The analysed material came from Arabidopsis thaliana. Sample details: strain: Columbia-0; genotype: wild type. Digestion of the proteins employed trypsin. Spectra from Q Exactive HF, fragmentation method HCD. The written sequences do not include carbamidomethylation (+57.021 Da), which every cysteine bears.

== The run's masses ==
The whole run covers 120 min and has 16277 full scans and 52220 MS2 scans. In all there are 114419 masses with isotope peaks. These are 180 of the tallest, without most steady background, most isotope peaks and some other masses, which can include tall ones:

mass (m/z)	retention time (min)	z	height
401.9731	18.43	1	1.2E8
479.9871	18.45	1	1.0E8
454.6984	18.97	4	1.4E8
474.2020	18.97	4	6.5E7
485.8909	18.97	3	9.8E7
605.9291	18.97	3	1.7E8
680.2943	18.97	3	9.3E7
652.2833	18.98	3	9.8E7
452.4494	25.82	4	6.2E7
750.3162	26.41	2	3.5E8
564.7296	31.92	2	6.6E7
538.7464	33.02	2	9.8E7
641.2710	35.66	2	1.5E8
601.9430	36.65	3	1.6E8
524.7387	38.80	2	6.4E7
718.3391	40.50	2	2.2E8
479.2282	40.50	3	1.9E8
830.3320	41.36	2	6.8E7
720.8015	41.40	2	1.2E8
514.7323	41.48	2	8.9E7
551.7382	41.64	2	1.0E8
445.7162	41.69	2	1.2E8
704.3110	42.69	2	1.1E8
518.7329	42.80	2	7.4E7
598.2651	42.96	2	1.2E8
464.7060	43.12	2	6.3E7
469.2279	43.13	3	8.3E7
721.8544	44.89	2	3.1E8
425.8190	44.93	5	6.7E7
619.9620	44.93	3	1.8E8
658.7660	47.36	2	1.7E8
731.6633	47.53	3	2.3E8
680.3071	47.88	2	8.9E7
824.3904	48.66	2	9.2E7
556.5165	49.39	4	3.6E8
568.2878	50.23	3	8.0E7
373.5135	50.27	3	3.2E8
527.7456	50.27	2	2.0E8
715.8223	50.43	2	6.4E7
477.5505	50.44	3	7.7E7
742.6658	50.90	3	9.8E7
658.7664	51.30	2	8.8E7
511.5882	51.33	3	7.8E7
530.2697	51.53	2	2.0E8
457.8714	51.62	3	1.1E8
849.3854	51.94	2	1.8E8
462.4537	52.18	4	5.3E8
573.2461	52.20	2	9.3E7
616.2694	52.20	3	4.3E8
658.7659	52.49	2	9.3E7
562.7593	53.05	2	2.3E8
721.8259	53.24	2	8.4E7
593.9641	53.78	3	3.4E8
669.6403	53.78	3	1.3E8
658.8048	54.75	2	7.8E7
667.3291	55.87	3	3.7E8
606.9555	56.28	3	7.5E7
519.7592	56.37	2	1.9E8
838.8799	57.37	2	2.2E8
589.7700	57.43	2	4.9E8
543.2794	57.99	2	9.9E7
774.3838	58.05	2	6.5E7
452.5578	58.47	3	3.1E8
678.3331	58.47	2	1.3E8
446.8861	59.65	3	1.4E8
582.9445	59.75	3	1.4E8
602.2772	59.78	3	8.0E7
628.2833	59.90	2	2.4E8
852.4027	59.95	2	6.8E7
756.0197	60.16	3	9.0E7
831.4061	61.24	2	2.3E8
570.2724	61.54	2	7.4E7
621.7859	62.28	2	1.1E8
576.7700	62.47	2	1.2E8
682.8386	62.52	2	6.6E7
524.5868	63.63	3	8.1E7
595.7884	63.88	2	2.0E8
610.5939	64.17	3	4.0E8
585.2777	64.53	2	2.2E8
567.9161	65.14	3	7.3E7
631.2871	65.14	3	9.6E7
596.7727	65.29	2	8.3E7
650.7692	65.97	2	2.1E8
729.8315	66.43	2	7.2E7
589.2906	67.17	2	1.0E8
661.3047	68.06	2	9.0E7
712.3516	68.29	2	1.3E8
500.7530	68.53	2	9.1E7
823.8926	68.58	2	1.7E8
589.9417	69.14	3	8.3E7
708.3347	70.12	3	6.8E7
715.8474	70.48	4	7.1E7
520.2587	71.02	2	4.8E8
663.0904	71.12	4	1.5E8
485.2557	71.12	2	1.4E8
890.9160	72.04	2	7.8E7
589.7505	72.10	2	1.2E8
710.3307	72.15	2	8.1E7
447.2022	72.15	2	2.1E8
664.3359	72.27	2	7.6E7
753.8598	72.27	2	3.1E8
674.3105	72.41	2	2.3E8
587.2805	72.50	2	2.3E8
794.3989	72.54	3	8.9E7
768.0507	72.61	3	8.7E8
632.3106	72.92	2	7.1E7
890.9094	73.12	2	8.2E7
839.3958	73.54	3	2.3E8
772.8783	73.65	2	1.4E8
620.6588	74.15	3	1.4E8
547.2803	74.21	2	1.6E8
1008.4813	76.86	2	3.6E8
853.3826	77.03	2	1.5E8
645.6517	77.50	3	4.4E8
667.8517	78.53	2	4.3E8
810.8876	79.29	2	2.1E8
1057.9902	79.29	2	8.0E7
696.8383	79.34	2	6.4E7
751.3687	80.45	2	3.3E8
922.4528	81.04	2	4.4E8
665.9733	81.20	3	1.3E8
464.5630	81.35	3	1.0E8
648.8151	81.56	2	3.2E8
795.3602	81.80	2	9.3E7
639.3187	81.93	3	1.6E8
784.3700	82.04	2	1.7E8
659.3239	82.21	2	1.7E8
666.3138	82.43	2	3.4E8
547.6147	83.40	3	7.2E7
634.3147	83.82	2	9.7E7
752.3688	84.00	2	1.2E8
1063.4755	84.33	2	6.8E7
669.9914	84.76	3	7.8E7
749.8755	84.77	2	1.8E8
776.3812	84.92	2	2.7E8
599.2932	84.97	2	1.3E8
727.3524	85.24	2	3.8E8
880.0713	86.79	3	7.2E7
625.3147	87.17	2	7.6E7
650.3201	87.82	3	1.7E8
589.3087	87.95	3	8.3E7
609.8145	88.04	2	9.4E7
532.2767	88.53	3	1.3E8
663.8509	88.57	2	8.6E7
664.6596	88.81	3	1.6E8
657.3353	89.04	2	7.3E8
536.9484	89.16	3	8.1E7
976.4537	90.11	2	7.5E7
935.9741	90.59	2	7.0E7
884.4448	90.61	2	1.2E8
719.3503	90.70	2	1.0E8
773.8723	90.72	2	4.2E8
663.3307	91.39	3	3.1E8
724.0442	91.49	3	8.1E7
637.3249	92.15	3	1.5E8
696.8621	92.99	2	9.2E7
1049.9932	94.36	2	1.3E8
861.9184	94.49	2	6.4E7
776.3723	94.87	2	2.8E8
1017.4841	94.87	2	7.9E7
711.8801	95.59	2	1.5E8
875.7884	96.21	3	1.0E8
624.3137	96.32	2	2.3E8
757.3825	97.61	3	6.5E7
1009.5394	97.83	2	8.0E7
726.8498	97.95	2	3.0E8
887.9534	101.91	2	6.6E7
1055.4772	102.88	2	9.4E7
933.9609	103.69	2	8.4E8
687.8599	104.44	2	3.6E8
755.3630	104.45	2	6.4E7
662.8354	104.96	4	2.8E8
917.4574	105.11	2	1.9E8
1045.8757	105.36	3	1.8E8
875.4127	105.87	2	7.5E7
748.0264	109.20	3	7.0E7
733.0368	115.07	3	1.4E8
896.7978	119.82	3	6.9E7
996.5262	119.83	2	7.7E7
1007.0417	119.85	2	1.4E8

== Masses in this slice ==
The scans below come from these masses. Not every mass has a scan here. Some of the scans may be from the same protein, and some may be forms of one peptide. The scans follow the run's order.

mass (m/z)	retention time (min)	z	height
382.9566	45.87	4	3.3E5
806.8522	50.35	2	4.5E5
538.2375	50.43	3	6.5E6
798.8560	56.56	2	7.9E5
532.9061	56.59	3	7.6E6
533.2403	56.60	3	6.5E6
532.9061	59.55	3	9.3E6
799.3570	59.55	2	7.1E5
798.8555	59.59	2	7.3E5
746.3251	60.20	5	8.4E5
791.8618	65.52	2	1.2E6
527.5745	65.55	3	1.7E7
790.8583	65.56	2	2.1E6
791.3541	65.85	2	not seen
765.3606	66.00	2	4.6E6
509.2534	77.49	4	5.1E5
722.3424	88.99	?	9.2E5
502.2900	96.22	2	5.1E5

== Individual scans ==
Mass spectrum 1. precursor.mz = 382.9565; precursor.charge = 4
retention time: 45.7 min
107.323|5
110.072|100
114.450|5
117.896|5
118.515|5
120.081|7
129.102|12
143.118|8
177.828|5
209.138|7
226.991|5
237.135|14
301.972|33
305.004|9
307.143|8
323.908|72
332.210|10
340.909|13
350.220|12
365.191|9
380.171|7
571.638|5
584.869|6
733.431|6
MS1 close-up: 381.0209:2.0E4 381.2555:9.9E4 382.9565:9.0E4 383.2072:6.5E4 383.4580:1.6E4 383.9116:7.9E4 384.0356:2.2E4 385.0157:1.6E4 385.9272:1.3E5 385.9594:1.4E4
Peaks accounted for:
  110.07 Imm-H
  129.10 y1-18
  209.14 a2
  237.14 b2
  307.14 y2
  332.21 b3-18
  350.22 b3
  380.17 y6(2+)
Possible sequences:
1. HVIIHGISIHDCK (0.90)

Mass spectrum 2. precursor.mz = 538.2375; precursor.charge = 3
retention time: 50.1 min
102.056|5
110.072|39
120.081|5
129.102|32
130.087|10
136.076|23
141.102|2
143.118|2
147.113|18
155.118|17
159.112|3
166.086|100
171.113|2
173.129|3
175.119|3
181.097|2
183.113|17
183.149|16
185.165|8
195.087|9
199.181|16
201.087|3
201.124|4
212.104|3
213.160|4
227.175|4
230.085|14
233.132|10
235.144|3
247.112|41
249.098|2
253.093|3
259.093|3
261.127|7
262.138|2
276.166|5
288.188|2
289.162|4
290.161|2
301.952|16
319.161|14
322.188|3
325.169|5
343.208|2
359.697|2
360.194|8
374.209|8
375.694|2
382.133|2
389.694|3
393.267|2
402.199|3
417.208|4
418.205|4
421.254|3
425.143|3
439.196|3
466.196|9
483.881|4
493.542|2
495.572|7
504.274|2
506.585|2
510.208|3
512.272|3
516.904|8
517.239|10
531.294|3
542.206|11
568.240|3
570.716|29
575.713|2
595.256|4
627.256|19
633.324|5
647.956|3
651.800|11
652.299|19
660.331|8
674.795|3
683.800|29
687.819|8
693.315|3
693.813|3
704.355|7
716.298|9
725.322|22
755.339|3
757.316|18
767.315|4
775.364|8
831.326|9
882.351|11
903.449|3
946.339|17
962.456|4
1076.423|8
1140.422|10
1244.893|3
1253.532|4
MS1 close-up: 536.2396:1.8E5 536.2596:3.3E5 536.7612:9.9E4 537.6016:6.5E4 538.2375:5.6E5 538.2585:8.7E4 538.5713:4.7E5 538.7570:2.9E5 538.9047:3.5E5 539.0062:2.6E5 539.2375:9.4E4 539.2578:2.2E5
Peaks accounted for:
  110.07 Imm-H
  129.10 y1-18
  130.09 y1-17
  136.08 Imm-Y
  147.11 y1
  183.11 b2-64
  247.11 b2
  262.14 y2
  319.16 y3
  360.19 b3
  374.21 internal-M(ox)LL
  402.20 y4-64
  421.25 internal-LLGH
  425.14 internal-GHDD
  466.20 y4
  510.21 y9-64(2+)
  516.90 precursor-64(3+)
  517.24 precursor-64(3+)+i
  542.21 y9(2+)
  570.72 y10(2+)
  595.26 y11-64(2+)
  627.26 y11(2+)
  651.80 y12-64(2+)
  674.80 y12-18(2+)
  683.80 y12(2+)
  716.30 y6
  725.32 y13-64(2+)
  757.32 y13(2+)
  767.32 y7-64
  831.33 y7
  882.35 y8-64
  946.34 y8
  1076.42 y10-64
  1140.42 y10
Possible sequences:
1. VM(ox)LLGHDDSYM(ox)GDK (0.99)

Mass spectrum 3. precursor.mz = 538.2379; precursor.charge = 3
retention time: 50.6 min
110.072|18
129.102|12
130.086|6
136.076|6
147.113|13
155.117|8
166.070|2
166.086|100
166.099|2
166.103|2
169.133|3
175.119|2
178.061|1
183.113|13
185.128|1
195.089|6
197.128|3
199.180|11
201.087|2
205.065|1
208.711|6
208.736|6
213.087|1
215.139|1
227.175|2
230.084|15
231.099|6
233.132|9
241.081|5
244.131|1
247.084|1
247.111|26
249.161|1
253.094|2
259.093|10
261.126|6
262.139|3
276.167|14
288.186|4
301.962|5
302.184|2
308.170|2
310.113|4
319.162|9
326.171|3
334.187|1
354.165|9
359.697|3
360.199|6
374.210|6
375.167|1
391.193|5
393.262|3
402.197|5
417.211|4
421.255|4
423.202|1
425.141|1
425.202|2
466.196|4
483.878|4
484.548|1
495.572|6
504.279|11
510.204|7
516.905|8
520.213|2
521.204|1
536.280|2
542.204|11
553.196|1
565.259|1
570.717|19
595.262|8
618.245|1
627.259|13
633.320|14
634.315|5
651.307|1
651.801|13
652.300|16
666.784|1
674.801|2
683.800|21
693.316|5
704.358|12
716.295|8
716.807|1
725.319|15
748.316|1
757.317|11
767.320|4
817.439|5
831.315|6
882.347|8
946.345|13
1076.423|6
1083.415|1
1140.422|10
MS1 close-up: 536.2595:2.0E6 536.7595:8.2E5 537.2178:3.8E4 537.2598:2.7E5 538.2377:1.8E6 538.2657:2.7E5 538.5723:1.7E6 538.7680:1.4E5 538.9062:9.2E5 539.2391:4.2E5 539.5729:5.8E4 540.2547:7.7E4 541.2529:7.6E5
The same precursor as scan 2. Shared peaks include scan 2's y7, y8, y9(2+), y10, y10(2+), y11(2+), y12(2+) and y13(2+).
Peaks accounted for:
  110.07 Imm-H
  129.10 y1-18
  130.09 y1-17
  136.08 Imm-Y
  147.11 y1
  183.11 b2-64
  244.13 y2-18
  247.11 b2
  262.14 y2
  308.17 internal-LGH
  310.11 internal-GHD
  319.16 y3
  334.19 b6(2+)
  360.20 b3
  374.21 internal-M(ox)LL
  402.20 y4-64
  421.26 internal-LLGH
  425.14 internal-GHDD
  466.20 y4
  510.20 y9-64(2+)
  516.91 precursor-64(3+)
  542.20 y9(2+)
  565.26 b10-18(2+)
  570.72 y10(2+)
  595.26 y11-64(2+)
  618.25 y11-18(2+)
  627.26 y11(2+)
  651.80 y12-64(2+)
  652.30 y12-64(2+)+i
  674.80 y12-18(2+)
  683.80 y12(2+)
  716.30 y6
  725.32 y13-64(2+)
  748.32 y13-18(2+)
  757.32 y13(2+)
  767.32 y7-64
  831.32 y7
  882.35 y8-64
  946.35 y8
  1076.42 y10-64
  1083.42 y9
  1140.42 y10
Possible sequences:
1. VM(ox)LLGHDDSYM(ox)GDK (0.99)

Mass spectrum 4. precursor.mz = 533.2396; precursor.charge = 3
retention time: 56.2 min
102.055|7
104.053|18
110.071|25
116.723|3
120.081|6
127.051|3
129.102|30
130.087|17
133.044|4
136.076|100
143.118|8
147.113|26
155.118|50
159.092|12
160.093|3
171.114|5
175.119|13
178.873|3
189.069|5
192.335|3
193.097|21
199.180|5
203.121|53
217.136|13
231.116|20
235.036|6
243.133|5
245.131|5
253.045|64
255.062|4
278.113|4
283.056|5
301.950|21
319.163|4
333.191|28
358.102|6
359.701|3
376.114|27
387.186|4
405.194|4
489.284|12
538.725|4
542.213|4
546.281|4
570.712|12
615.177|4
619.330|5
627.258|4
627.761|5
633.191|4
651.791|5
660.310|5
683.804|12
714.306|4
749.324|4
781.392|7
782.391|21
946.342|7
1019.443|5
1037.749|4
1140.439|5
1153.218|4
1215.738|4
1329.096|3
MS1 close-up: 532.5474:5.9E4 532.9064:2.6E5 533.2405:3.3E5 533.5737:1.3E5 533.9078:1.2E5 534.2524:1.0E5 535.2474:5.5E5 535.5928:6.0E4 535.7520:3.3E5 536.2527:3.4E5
Peaks accounted for:
  104.05 Imm-M
  110.07 Imm-H
  129.10 y1-18
  130.09 y1-17
  136.08 Imm-Y
  147.11 y1
  203.12 a2
  231.12 b2
  319.16 y3
  542.21 y9(2+)
  570.71 y10(2+)
  627.26 y11(2+)
  627.76 y11(2+)+i
  683.80 y12(2+)
  749.32 y13(2+)
  946.34 y8
  1140.44 y10
Possible sequences:
1. VMLLGHDDSYM(ox)GDK via the M+1 peak (0.99)

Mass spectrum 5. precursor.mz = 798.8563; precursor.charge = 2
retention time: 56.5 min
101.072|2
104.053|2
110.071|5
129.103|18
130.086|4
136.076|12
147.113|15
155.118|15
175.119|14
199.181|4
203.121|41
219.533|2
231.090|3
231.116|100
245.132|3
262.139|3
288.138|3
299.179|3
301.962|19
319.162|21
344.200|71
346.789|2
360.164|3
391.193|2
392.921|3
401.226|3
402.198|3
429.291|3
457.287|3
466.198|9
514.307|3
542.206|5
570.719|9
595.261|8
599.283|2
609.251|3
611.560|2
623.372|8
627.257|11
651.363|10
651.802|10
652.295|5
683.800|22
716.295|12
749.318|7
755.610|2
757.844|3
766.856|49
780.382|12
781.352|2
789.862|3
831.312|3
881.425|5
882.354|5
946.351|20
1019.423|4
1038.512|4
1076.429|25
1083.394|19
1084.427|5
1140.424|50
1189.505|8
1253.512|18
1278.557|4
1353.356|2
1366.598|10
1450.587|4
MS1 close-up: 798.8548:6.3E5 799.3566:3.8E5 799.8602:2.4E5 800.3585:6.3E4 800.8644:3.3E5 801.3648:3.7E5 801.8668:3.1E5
Compared with scan 2, this peptide measures about 15.99 Da lighter. Shared peaks include scan 2's y6, y7, y8, y9(2+), y10, y10(2+), y11(2+) and y12(2+). Moved by the same mass, divided by the ion's charge: scan 2's b2 to 231.12, b3 to 344.20, y13(2+) to 749.32.
Peaks accounted for:
  104.05 Imm-M
  110.07 Imm-H
  129.10 y1-18
  130.09 y1-17
  136.08 Imm-Y
  147.11 y1
  203.12 a2
  231.12 b2
  245.13 internal-ML
  262.14 y2
  319.16 y3
  344.20 b3
  402.20 y4-64
  429.29 a4
  457.29 b4
  466.20 y4
  514.31 b5
  542.21 y9(2+)
  570.72 y10(2+)
  595.26 y11-64(2+)
  623.37 a6
  627.26 y11(2+)
  651.36 b6
  651.80 y12-64(2+)
  652.30 y6-64
  683.80 y12(2+)
  716.30 y6
  749.32 y13(2+)
  766.86 precursor-64(2+)
  789.86 precursor-18(2+)
  831.31 y7
  881.43 b8
  882.35 y8-64
  946.35 y8
  1076.43 y10-64
  1083.39 y9
  1140.42 y10
  1253.51 y11
  1278.56 b11
  1366.60 y12
  1450.59 b13
Possible sequences:
1. VMLLGHDDSYM(ox)GDK (0.99)

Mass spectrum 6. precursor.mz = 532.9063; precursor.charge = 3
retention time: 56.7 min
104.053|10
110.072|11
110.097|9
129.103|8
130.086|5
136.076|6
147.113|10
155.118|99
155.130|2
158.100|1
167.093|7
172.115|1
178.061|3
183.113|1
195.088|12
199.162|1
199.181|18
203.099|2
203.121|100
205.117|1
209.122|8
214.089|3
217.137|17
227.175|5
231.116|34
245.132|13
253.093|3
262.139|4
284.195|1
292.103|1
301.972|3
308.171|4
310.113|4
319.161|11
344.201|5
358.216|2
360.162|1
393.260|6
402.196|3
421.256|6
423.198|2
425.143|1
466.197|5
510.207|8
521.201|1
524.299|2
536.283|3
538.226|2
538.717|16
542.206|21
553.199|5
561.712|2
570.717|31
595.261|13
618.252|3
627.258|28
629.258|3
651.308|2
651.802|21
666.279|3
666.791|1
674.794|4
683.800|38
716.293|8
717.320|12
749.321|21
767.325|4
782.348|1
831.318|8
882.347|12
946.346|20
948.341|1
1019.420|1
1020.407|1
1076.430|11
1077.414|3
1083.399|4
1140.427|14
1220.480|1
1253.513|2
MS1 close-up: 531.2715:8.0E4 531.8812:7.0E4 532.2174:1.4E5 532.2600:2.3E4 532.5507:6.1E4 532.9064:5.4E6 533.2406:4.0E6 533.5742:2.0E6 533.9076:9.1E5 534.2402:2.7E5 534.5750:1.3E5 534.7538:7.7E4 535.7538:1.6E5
The same neutral mass as scan 5, in a different charge state and at about the same time. The peaks in common include scan 5's y9, y9(2+), y10, y10(2+), y11, y11(2+), y12(2+) and y13(2+).
Peaks accounted for:
  104.05 Imm-M
  110.07 Imm-H
  129.10 y1-18
  130.09 y1-17
  136.08 Imm-Y
  147.11 y1
  167.09 internal-GH-28
  195.09 internal-GH
  199.18 internal-LL-28
  203.12 a2
  217.14 internal-ML-28
  227.18 internal-LL
  231.12 b2
  245.13 internal-ML
  253.09 internal-HD
  262.14 y2
  284.20 internal-LLG
  308.17 internal-LGH
  310.11 internal-GHD
  319.16 y3
  344.20 b3
  358.22 internal-MLL
  402.20 y4-64
  421.26 internal-LLGH
  423.20 internal-LGHD
  425.14 internal-GHDD
  466.20 y4
  510.21 y9-64(2+)
  538.72 y10-64(2+)
  542.21 y9(2+)
  561.71 y10-18(2+)
  570.72 y10(2+)
  595.26 y11-64(2+)
  618.25 y11-18(2+)
  627.26 y11(2+)
  629.26 y5
  651.80 y12-64(2+)
  674.79 y12-18(2+)
  683.80 y12(2+)
  716.29 y6
  717.32 y13-64(2+)
  749.32 y13(2+)
  767.33 y7-64
  831.32 y7
  882.35 y8-64
  946.35 y8
  1076.43 y10-64
  1083.40 y9
  1140.43 y10
  1253.51 y11
Possible sequences:
1. VMLLGHDDSYM(ox)GDK (0.99)

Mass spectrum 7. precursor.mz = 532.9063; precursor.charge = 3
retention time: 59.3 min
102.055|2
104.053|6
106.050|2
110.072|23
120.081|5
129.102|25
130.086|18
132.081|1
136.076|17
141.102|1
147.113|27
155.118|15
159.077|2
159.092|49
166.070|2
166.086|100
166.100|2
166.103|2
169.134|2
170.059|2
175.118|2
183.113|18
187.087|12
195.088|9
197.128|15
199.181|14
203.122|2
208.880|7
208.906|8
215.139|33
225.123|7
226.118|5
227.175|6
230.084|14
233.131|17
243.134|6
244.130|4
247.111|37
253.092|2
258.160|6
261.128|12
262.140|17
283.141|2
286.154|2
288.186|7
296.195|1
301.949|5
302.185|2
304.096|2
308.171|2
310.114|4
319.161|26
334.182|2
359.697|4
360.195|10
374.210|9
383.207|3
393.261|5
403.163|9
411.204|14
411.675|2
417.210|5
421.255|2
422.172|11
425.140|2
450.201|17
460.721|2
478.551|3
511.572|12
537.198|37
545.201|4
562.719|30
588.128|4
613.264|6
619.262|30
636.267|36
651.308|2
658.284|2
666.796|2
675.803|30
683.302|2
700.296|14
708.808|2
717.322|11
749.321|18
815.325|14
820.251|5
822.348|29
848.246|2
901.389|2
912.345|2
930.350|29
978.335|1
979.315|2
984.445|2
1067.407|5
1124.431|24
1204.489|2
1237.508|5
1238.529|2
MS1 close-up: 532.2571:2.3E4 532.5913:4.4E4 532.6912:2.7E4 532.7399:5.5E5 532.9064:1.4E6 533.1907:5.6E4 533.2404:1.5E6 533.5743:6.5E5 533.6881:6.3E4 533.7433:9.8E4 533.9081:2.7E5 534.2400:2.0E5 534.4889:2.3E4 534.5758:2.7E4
The same precursor as scan 6, but 3 min later. A modification may sit on another residue here, which would move the fragments between the two sites. Shared peaks include that scan's y1, y2, y3 and y13(2+).
Peaks accounted for:
  104.05 Imm-M
  110.07 Imm-H
  129.10 y1-18
  130.09 y1-17
  136.08 Imm-Y
  147.11 y1
  183.11 b2-64
  244.13 y2-18
  247.11 b2
  262.14 y2
  296.20 b3-64
  304.10 internal-MGD
  308.17 internal-LGH
  310.11 internal-GHD
  319.16 y3
  334.18 b6(2+)
  360.20 b3
  374.21 internal-M(ox)LL
  421.26 internal-LLGH
  425.14 internal-GHDD
  450.20 y4
  511.57 precursor-64(3+)
  562.72 y10(2+)
  613.26 y5
  619.26 y11(2+)
  666.80 y12-18(2+)
  675.80 y12(2+)
  700.30 y6
  717.32 y13-64(2+)
  749.32 y13(2+)
  815.33 y7
  912.35 y8-18
  930.35 y8
  984.45 b9
  1067.41 y9
  1124.43 y10
  1237.51 y11
Possible sequences:
1. VM(ox)LLGHDDSYMGDK (0.99)
Apparently also in the isolation window: ELWVDCDK, charge 2, m/z 532.74; its peaks: b2 243.13, y3 422.17, y4 537.20, y5 636.27, y6 822.35

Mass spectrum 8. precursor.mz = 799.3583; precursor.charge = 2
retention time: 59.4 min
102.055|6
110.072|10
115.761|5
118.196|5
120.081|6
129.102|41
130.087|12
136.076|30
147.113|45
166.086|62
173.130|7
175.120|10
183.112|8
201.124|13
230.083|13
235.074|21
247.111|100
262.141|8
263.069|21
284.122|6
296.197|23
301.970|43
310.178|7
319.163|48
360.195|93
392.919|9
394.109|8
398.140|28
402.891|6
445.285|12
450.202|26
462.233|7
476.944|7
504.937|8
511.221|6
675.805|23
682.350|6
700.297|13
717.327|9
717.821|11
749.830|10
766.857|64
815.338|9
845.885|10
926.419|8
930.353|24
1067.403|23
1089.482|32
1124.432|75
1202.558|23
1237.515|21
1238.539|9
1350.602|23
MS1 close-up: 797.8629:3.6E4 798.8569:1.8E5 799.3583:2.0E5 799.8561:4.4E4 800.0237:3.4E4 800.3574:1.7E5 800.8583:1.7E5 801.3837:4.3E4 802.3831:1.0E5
Peaks accounted for:
  110.07 Imm-H
  129.10 y1-18
  130.09 y1-17
  136.08 Imm-Y
  147.11 y1
  183.11 b2-64
  247.11 b2
  262.14 y2
  296.20 b3-64
  319.16 y3
  360.20 b3
  450.20 y4
  675.81 y12(2+)
  700.30 y6
  766.86 precursor-64(2+)
  930.35 y8
  1067.40 y9
  1124.43 y10
  1237.52 y11
  1350.60 y12
Possible sequences:
1. VM(ox)LLGHDDSYMGDK via the M+1 peak (0.99)

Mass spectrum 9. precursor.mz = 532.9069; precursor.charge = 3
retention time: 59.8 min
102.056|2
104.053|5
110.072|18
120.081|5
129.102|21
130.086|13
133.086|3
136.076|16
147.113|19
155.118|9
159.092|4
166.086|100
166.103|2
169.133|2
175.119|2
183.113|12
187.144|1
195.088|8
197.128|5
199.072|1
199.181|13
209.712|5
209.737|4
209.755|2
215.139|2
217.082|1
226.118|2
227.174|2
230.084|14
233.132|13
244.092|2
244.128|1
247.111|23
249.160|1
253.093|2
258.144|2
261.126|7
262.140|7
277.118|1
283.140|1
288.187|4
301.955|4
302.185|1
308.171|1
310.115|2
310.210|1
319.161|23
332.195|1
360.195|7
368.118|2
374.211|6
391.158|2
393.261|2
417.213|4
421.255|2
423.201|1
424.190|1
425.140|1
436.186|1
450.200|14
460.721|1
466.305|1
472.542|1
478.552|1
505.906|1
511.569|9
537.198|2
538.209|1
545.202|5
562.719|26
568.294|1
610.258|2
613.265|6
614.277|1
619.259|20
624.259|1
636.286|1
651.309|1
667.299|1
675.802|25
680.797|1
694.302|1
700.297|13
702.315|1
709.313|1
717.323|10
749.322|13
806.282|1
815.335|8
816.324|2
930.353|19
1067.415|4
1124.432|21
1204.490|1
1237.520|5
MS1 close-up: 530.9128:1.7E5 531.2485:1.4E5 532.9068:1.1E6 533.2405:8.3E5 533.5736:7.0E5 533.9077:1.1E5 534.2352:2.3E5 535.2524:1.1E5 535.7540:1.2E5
Same neutral mass as scan 5, at another charge, but 3 min later. A modification may sit on another residue here, which would move the fragments between the two sites. Shared peaks include that scan's y1, y2, y3 and y13(2+).
Peaks accounted for:
  104.05 Imm-M
  110.07 Imm-H
  129.10 y1-18
  130.09 y1-17
  136.08 Imm-Y
  147.11 y1
  183.11 b2-64
  195.09 internal-GH
  199.18 internal-LL-28
  227.17 internal-LL
  233.13 internal-M(ox)L-28
  244.13 y2-18
  247.11 b2
  253.09 internal-HD
  261.13 internal-M(ox)L
  262.14 y2
  308.17 internal-LGH
  310.12 internal-GHD
  319.16 y3
  360.20 b3
  368.12 internal-HDD
  374.21 internal-M(ox)LL
  421.26 internal-LLGH
  423.20 internal-LGHD
  425.14 internal-GHDD
  450.20 y4
  466.31 b5-64
  562.72 y10(2+)
  610.26 y11-18(2+)
  613.27 y5
  619.26 y11(2+)
  675.80 y12(2+)
  700.30 y6
  717.32 y13-64(2+)
  749.32 y13(2+)
  930.35 y8
  1067.42 y9
  1124.43 y10
  1237.52 y11
Possible sequences:
1. VM(ox)LLGHDDSYMGDK (0.99)

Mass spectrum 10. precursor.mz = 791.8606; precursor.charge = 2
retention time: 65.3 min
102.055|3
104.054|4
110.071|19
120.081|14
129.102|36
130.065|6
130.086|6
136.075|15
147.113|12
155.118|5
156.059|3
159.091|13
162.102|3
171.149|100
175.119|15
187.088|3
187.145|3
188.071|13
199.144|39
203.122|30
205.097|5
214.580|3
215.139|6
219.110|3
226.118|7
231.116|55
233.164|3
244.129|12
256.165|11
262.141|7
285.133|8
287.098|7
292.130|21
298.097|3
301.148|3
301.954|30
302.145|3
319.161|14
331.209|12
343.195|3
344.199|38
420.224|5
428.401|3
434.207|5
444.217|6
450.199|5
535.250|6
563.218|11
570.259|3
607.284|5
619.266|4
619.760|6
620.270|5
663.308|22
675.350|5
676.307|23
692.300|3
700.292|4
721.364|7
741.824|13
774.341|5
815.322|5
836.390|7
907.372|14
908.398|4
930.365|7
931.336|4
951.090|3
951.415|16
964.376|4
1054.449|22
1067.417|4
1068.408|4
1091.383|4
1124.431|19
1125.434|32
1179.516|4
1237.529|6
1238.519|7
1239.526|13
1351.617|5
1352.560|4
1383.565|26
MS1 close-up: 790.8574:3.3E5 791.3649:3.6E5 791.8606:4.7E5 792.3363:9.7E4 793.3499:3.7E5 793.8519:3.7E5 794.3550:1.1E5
Peaks accounted for:
  104.05 Imm-M
  110.07 Imm-H
  129.10 y1-18
  130.09 y1-17
  136.08 Imm-Y
  147.11 y1
  203.12 a2
  231.12 b2
  244.13 y2-18
  262.14 y2
  301.15 y3-18
  319.16 y3
  344.20 b3
  450.20 y4
  619.27 y11(2+)
  700.29 y6
  815.32 y7
  930.37 y8
  1067.42 y9
  1124.43 y10
  1125.43 y10+i
  1237.53 y11
Possible sequences:
1. VMLLGHDDSYMGDK via the M+2 peak (0.99)

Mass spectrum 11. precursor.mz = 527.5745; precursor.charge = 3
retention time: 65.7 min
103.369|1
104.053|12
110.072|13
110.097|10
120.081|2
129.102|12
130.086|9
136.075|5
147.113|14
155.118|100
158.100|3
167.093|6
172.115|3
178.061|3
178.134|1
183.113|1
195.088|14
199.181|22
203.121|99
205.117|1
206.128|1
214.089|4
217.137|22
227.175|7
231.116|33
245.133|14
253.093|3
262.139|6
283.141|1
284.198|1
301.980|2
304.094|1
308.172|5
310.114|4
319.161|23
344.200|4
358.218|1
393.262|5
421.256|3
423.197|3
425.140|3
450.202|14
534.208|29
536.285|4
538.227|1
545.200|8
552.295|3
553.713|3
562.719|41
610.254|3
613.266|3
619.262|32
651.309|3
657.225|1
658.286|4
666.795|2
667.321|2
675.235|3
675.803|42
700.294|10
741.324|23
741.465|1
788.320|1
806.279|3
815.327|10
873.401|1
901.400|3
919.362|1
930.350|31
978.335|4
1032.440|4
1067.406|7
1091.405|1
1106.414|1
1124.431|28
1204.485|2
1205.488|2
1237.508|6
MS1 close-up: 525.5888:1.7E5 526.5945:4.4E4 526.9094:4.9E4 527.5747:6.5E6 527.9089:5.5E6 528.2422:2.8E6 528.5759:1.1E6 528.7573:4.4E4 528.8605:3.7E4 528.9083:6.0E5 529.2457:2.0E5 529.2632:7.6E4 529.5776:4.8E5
Compared with scan 6, the neutral mass is about 16.00 Da lighter. Recurring here: that scan's b2, b3, y1, y2 and y3. Shifted by that mass: scan 6's y4 to 450.20, y5 to 613.27, y6 to 700.29, y7 to 815.33, y8 to 930.35.
Peaks accounted for:
  104.05 Imm-M
  110.07 Imm-H
  129.10 y1-18
  130.09 y1-17
  136.08 Imm-Y
  147.11 y1
  167.09 internal-GH-28
  195.09 internal-GH
  199.18 internal-LL-28
  203.12 a2
  217.14 internal-ML-28
  227.18 internal-LL
  231.12 b2
  245.13 internal-ML
  253.09 internal-HD
  262.14 y2
  284.20 internal-LLG
  304.09 internal-MGD
  308.17 internal-LGH
  310.11 internal-GHD
  319.16 y3
  344.20 b3
  358.22 internal-MLL
  421.26 internal-LLGH
  423.20 internal-LGHD
  425.14 internal-GHDD
  450.20 y4
  534.21 y9(2+)
  553.71 y10-18(2+)
  562.72 y10(2+)
  610.25 y11-18(2+)
  613.27 y5
  619.26 y11(2+)
  666.80 y12-18(2+)
  675.80 y12(2+)
  700.29 y6
  741.32 y13(2+)
  815.33 y7
  930.35 y8
  1067.41 y9
  1106.41 y10-18
  1124.43 y10
  1237.51 y11
Possible sequences:
1. VMLLGHDDSYMGDK (0.99)

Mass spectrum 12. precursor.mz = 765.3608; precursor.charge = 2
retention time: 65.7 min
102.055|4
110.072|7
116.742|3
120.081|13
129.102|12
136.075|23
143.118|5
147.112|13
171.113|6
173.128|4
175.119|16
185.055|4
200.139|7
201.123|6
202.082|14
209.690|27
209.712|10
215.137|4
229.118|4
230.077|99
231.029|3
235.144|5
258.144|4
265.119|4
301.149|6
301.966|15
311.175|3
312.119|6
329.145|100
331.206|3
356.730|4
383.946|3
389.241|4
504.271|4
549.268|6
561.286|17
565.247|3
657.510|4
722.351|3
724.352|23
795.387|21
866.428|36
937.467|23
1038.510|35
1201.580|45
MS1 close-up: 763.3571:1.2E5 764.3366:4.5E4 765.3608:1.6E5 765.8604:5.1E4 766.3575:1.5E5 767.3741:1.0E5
Peaks accounted for:
  102.06 Imm-E
  129.10 y1-18
  136.08 Imm-Y
  147.11 y1
  201.12 internal-DL-28
  202.08 a2
  229.12 internal-DL
  230.08 b2
  258.14 y2-18
  265.12 internal-YT
  301.15 a3
  312.12 b3-17
  329.15 b3
  389.24 y3
  504.27 y4
  561.29 y5
  724.35 y6
  795.39 y7
  866.43 y8
  937.47 y9
  1038.51 y10
  1201.58 y11
Possible sequences:
1. NDVYTAAAYGDLEK (0.99)

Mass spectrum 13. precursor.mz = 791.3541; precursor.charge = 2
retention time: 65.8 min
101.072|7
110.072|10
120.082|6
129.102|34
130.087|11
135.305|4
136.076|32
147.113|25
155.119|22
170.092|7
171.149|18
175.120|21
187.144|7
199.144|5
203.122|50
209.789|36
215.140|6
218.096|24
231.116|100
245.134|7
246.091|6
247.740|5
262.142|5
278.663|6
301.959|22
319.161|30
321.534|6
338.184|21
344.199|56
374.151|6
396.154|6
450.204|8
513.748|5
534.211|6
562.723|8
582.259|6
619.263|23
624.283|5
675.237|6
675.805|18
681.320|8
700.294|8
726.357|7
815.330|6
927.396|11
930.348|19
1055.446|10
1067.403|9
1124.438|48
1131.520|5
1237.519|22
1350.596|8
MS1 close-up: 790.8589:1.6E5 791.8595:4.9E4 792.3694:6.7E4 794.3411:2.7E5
Peaks accounted for:
  110.07 Imm-H
  129.10 y1-18
  130.09 y1-17
  136.08 Imm-Y
  147.11 y1
  203.12 a2
  231.12 b2
  245.13 internal-ML
  262.14 y2
  319.16 y3
  344.20 b3
  450.20 y4
  534.21 y9(2+)
  562.72 y10(2+)
  619.26 y11(2+)
  675.81 y12(2+)
  700.29 y6
  815.33 y7
  930.35 y8
  1067.40 y9
  1124.44 y10
  1131.52 b10
  1237.52 y11
  1350.60 y12
Possible sequences:
1. VMLLGHDDSYMGDK via the M+1 peak (0.90)

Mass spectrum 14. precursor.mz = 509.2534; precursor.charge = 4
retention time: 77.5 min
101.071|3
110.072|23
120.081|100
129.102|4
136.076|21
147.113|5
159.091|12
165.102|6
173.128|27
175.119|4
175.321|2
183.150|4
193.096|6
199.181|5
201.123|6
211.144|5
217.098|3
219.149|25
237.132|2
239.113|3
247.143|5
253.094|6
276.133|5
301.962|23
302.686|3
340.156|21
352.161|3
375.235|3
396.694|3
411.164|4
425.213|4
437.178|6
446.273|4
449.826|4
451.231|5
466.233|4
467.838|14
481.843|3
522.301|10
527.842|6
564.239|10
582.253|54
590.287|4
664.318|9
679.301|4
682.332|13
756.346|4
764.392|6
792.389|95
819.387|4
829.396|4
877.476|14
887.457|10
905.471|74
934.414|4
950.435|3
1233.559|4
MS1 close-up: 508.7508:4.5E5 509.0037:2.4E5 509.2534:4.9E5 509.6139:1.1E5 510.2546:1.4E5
Peaks accounted for:
  101.07 Imm-Q
  110.07 Imm-H
  120.08 Imm-F
  159.09 Imm-W
  175.12 y1
  219.15 a2
  247.14 b2
  375.24 y3
  425.21 internal-STHV
  522.30 y4
  664.32 y5-18
  682.33 y5
  819.39 y6
  829.40 b13(2+)
  934.41 y7
  1233.56 y9
Possible sequences:
1. VFQSTHVWIDHCFLSR via the M+2 peak (0.98)

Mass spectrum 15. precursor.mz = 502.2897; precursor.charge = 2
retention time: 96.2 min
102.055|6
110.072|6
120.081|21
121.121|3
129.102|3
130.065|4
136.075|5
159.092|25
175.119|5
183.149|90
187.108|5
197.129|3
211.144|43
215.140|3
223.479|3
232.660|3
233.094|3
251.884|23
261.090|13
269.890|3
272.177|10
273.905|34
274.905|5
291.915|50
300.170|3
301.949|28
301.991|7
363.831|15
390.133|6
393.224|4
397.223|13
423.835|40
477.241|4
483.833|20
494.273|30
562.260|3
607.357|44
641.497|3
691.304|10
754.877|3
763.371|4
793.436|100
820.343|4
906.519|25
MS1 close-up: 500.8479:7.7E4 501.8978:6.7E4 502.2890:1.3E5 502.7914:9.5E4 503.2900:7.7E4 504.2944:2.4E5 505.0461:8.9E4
Peaks accounted for:
  120.08 Imm-F
  159.09 Imm-W
  175.12 y1
  183.15 a2
  197.13 internal-IT-18
  211.14 b2
  215.14 internal-IT
  272.18 internal-LW-28
  300.17 internal-LW
  393.22 y3
  397.22 b3
  477.24 y4-17
  494.27 y4
  607.36 y5
  793.44 y6
  906.52 y7
Possible sequences:
1. PLWITFAR (0.99)

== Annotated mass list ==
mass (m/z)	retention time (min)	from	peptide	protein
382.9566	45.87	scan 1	HVIIHGISIHDCK	At1g30350 (or a close relative)
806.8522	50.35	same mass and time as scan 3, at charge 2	VM(ox)LLGHDDSYM(ox)GDK	At1g30350
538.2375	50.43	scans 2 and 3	VM(ox)LLGHDDSYM(ox)GDK	At1g30350
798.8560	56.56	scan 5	VMLLGHDDSYM(ox)GDK	At1g30350
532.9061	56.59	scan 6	VMLLGHDDSYM(ox)GDK	At1g30350
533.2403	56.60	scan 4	VMLLGHDDSYM(ox)GDK via the M+1 peak	At1g30350
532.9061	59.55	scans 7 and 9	VM(ox)LLGHDDSYMGDK	At1g30350
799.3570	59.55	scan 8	VM(ox)LLGHDDSYMGDK via the M+1 peak	At1g30350
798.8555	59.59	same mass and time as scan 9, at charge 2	VM(ox)LLGHDDSYMGDK	At1g30350
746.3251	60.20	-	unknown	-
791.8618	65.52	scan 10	VMLLGHDDSYMGDK via the M+2 peak	At1g30350
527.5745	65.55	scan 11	VMLLGHDDSYMGDK	At1g30350
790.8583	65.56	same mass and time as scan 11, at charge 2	VMLLGHDDSYMGDK	At1g30350
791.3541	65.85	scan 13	VMLLGHDDSYMGDK via the M+1 peak	At1g30350
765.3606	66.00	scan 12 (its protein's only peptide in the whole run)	NDVYTAAAYGDLEK	PAT24 (rests on one peptide)
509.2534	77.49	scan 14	VFQSTHVWIDHCFLSR via the M+2 peak	At1g30350
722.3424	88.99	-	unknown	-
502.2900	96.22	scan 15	PLWITFAR	At1g30350 (or a close relative)

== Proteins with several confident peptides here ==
- Scans 1, 2, 3, 4, 5, 6, 7, 8, 9, 10, 11, 13, 14 and 15: 4 peptides of Probable pectate lyase 4 (At1g30350, Q9C8G4). These scans cover residues 101-108, 148-160, 173-188 and 216-229 of its 368 residues. 2 of the peptides could also come from a close relative.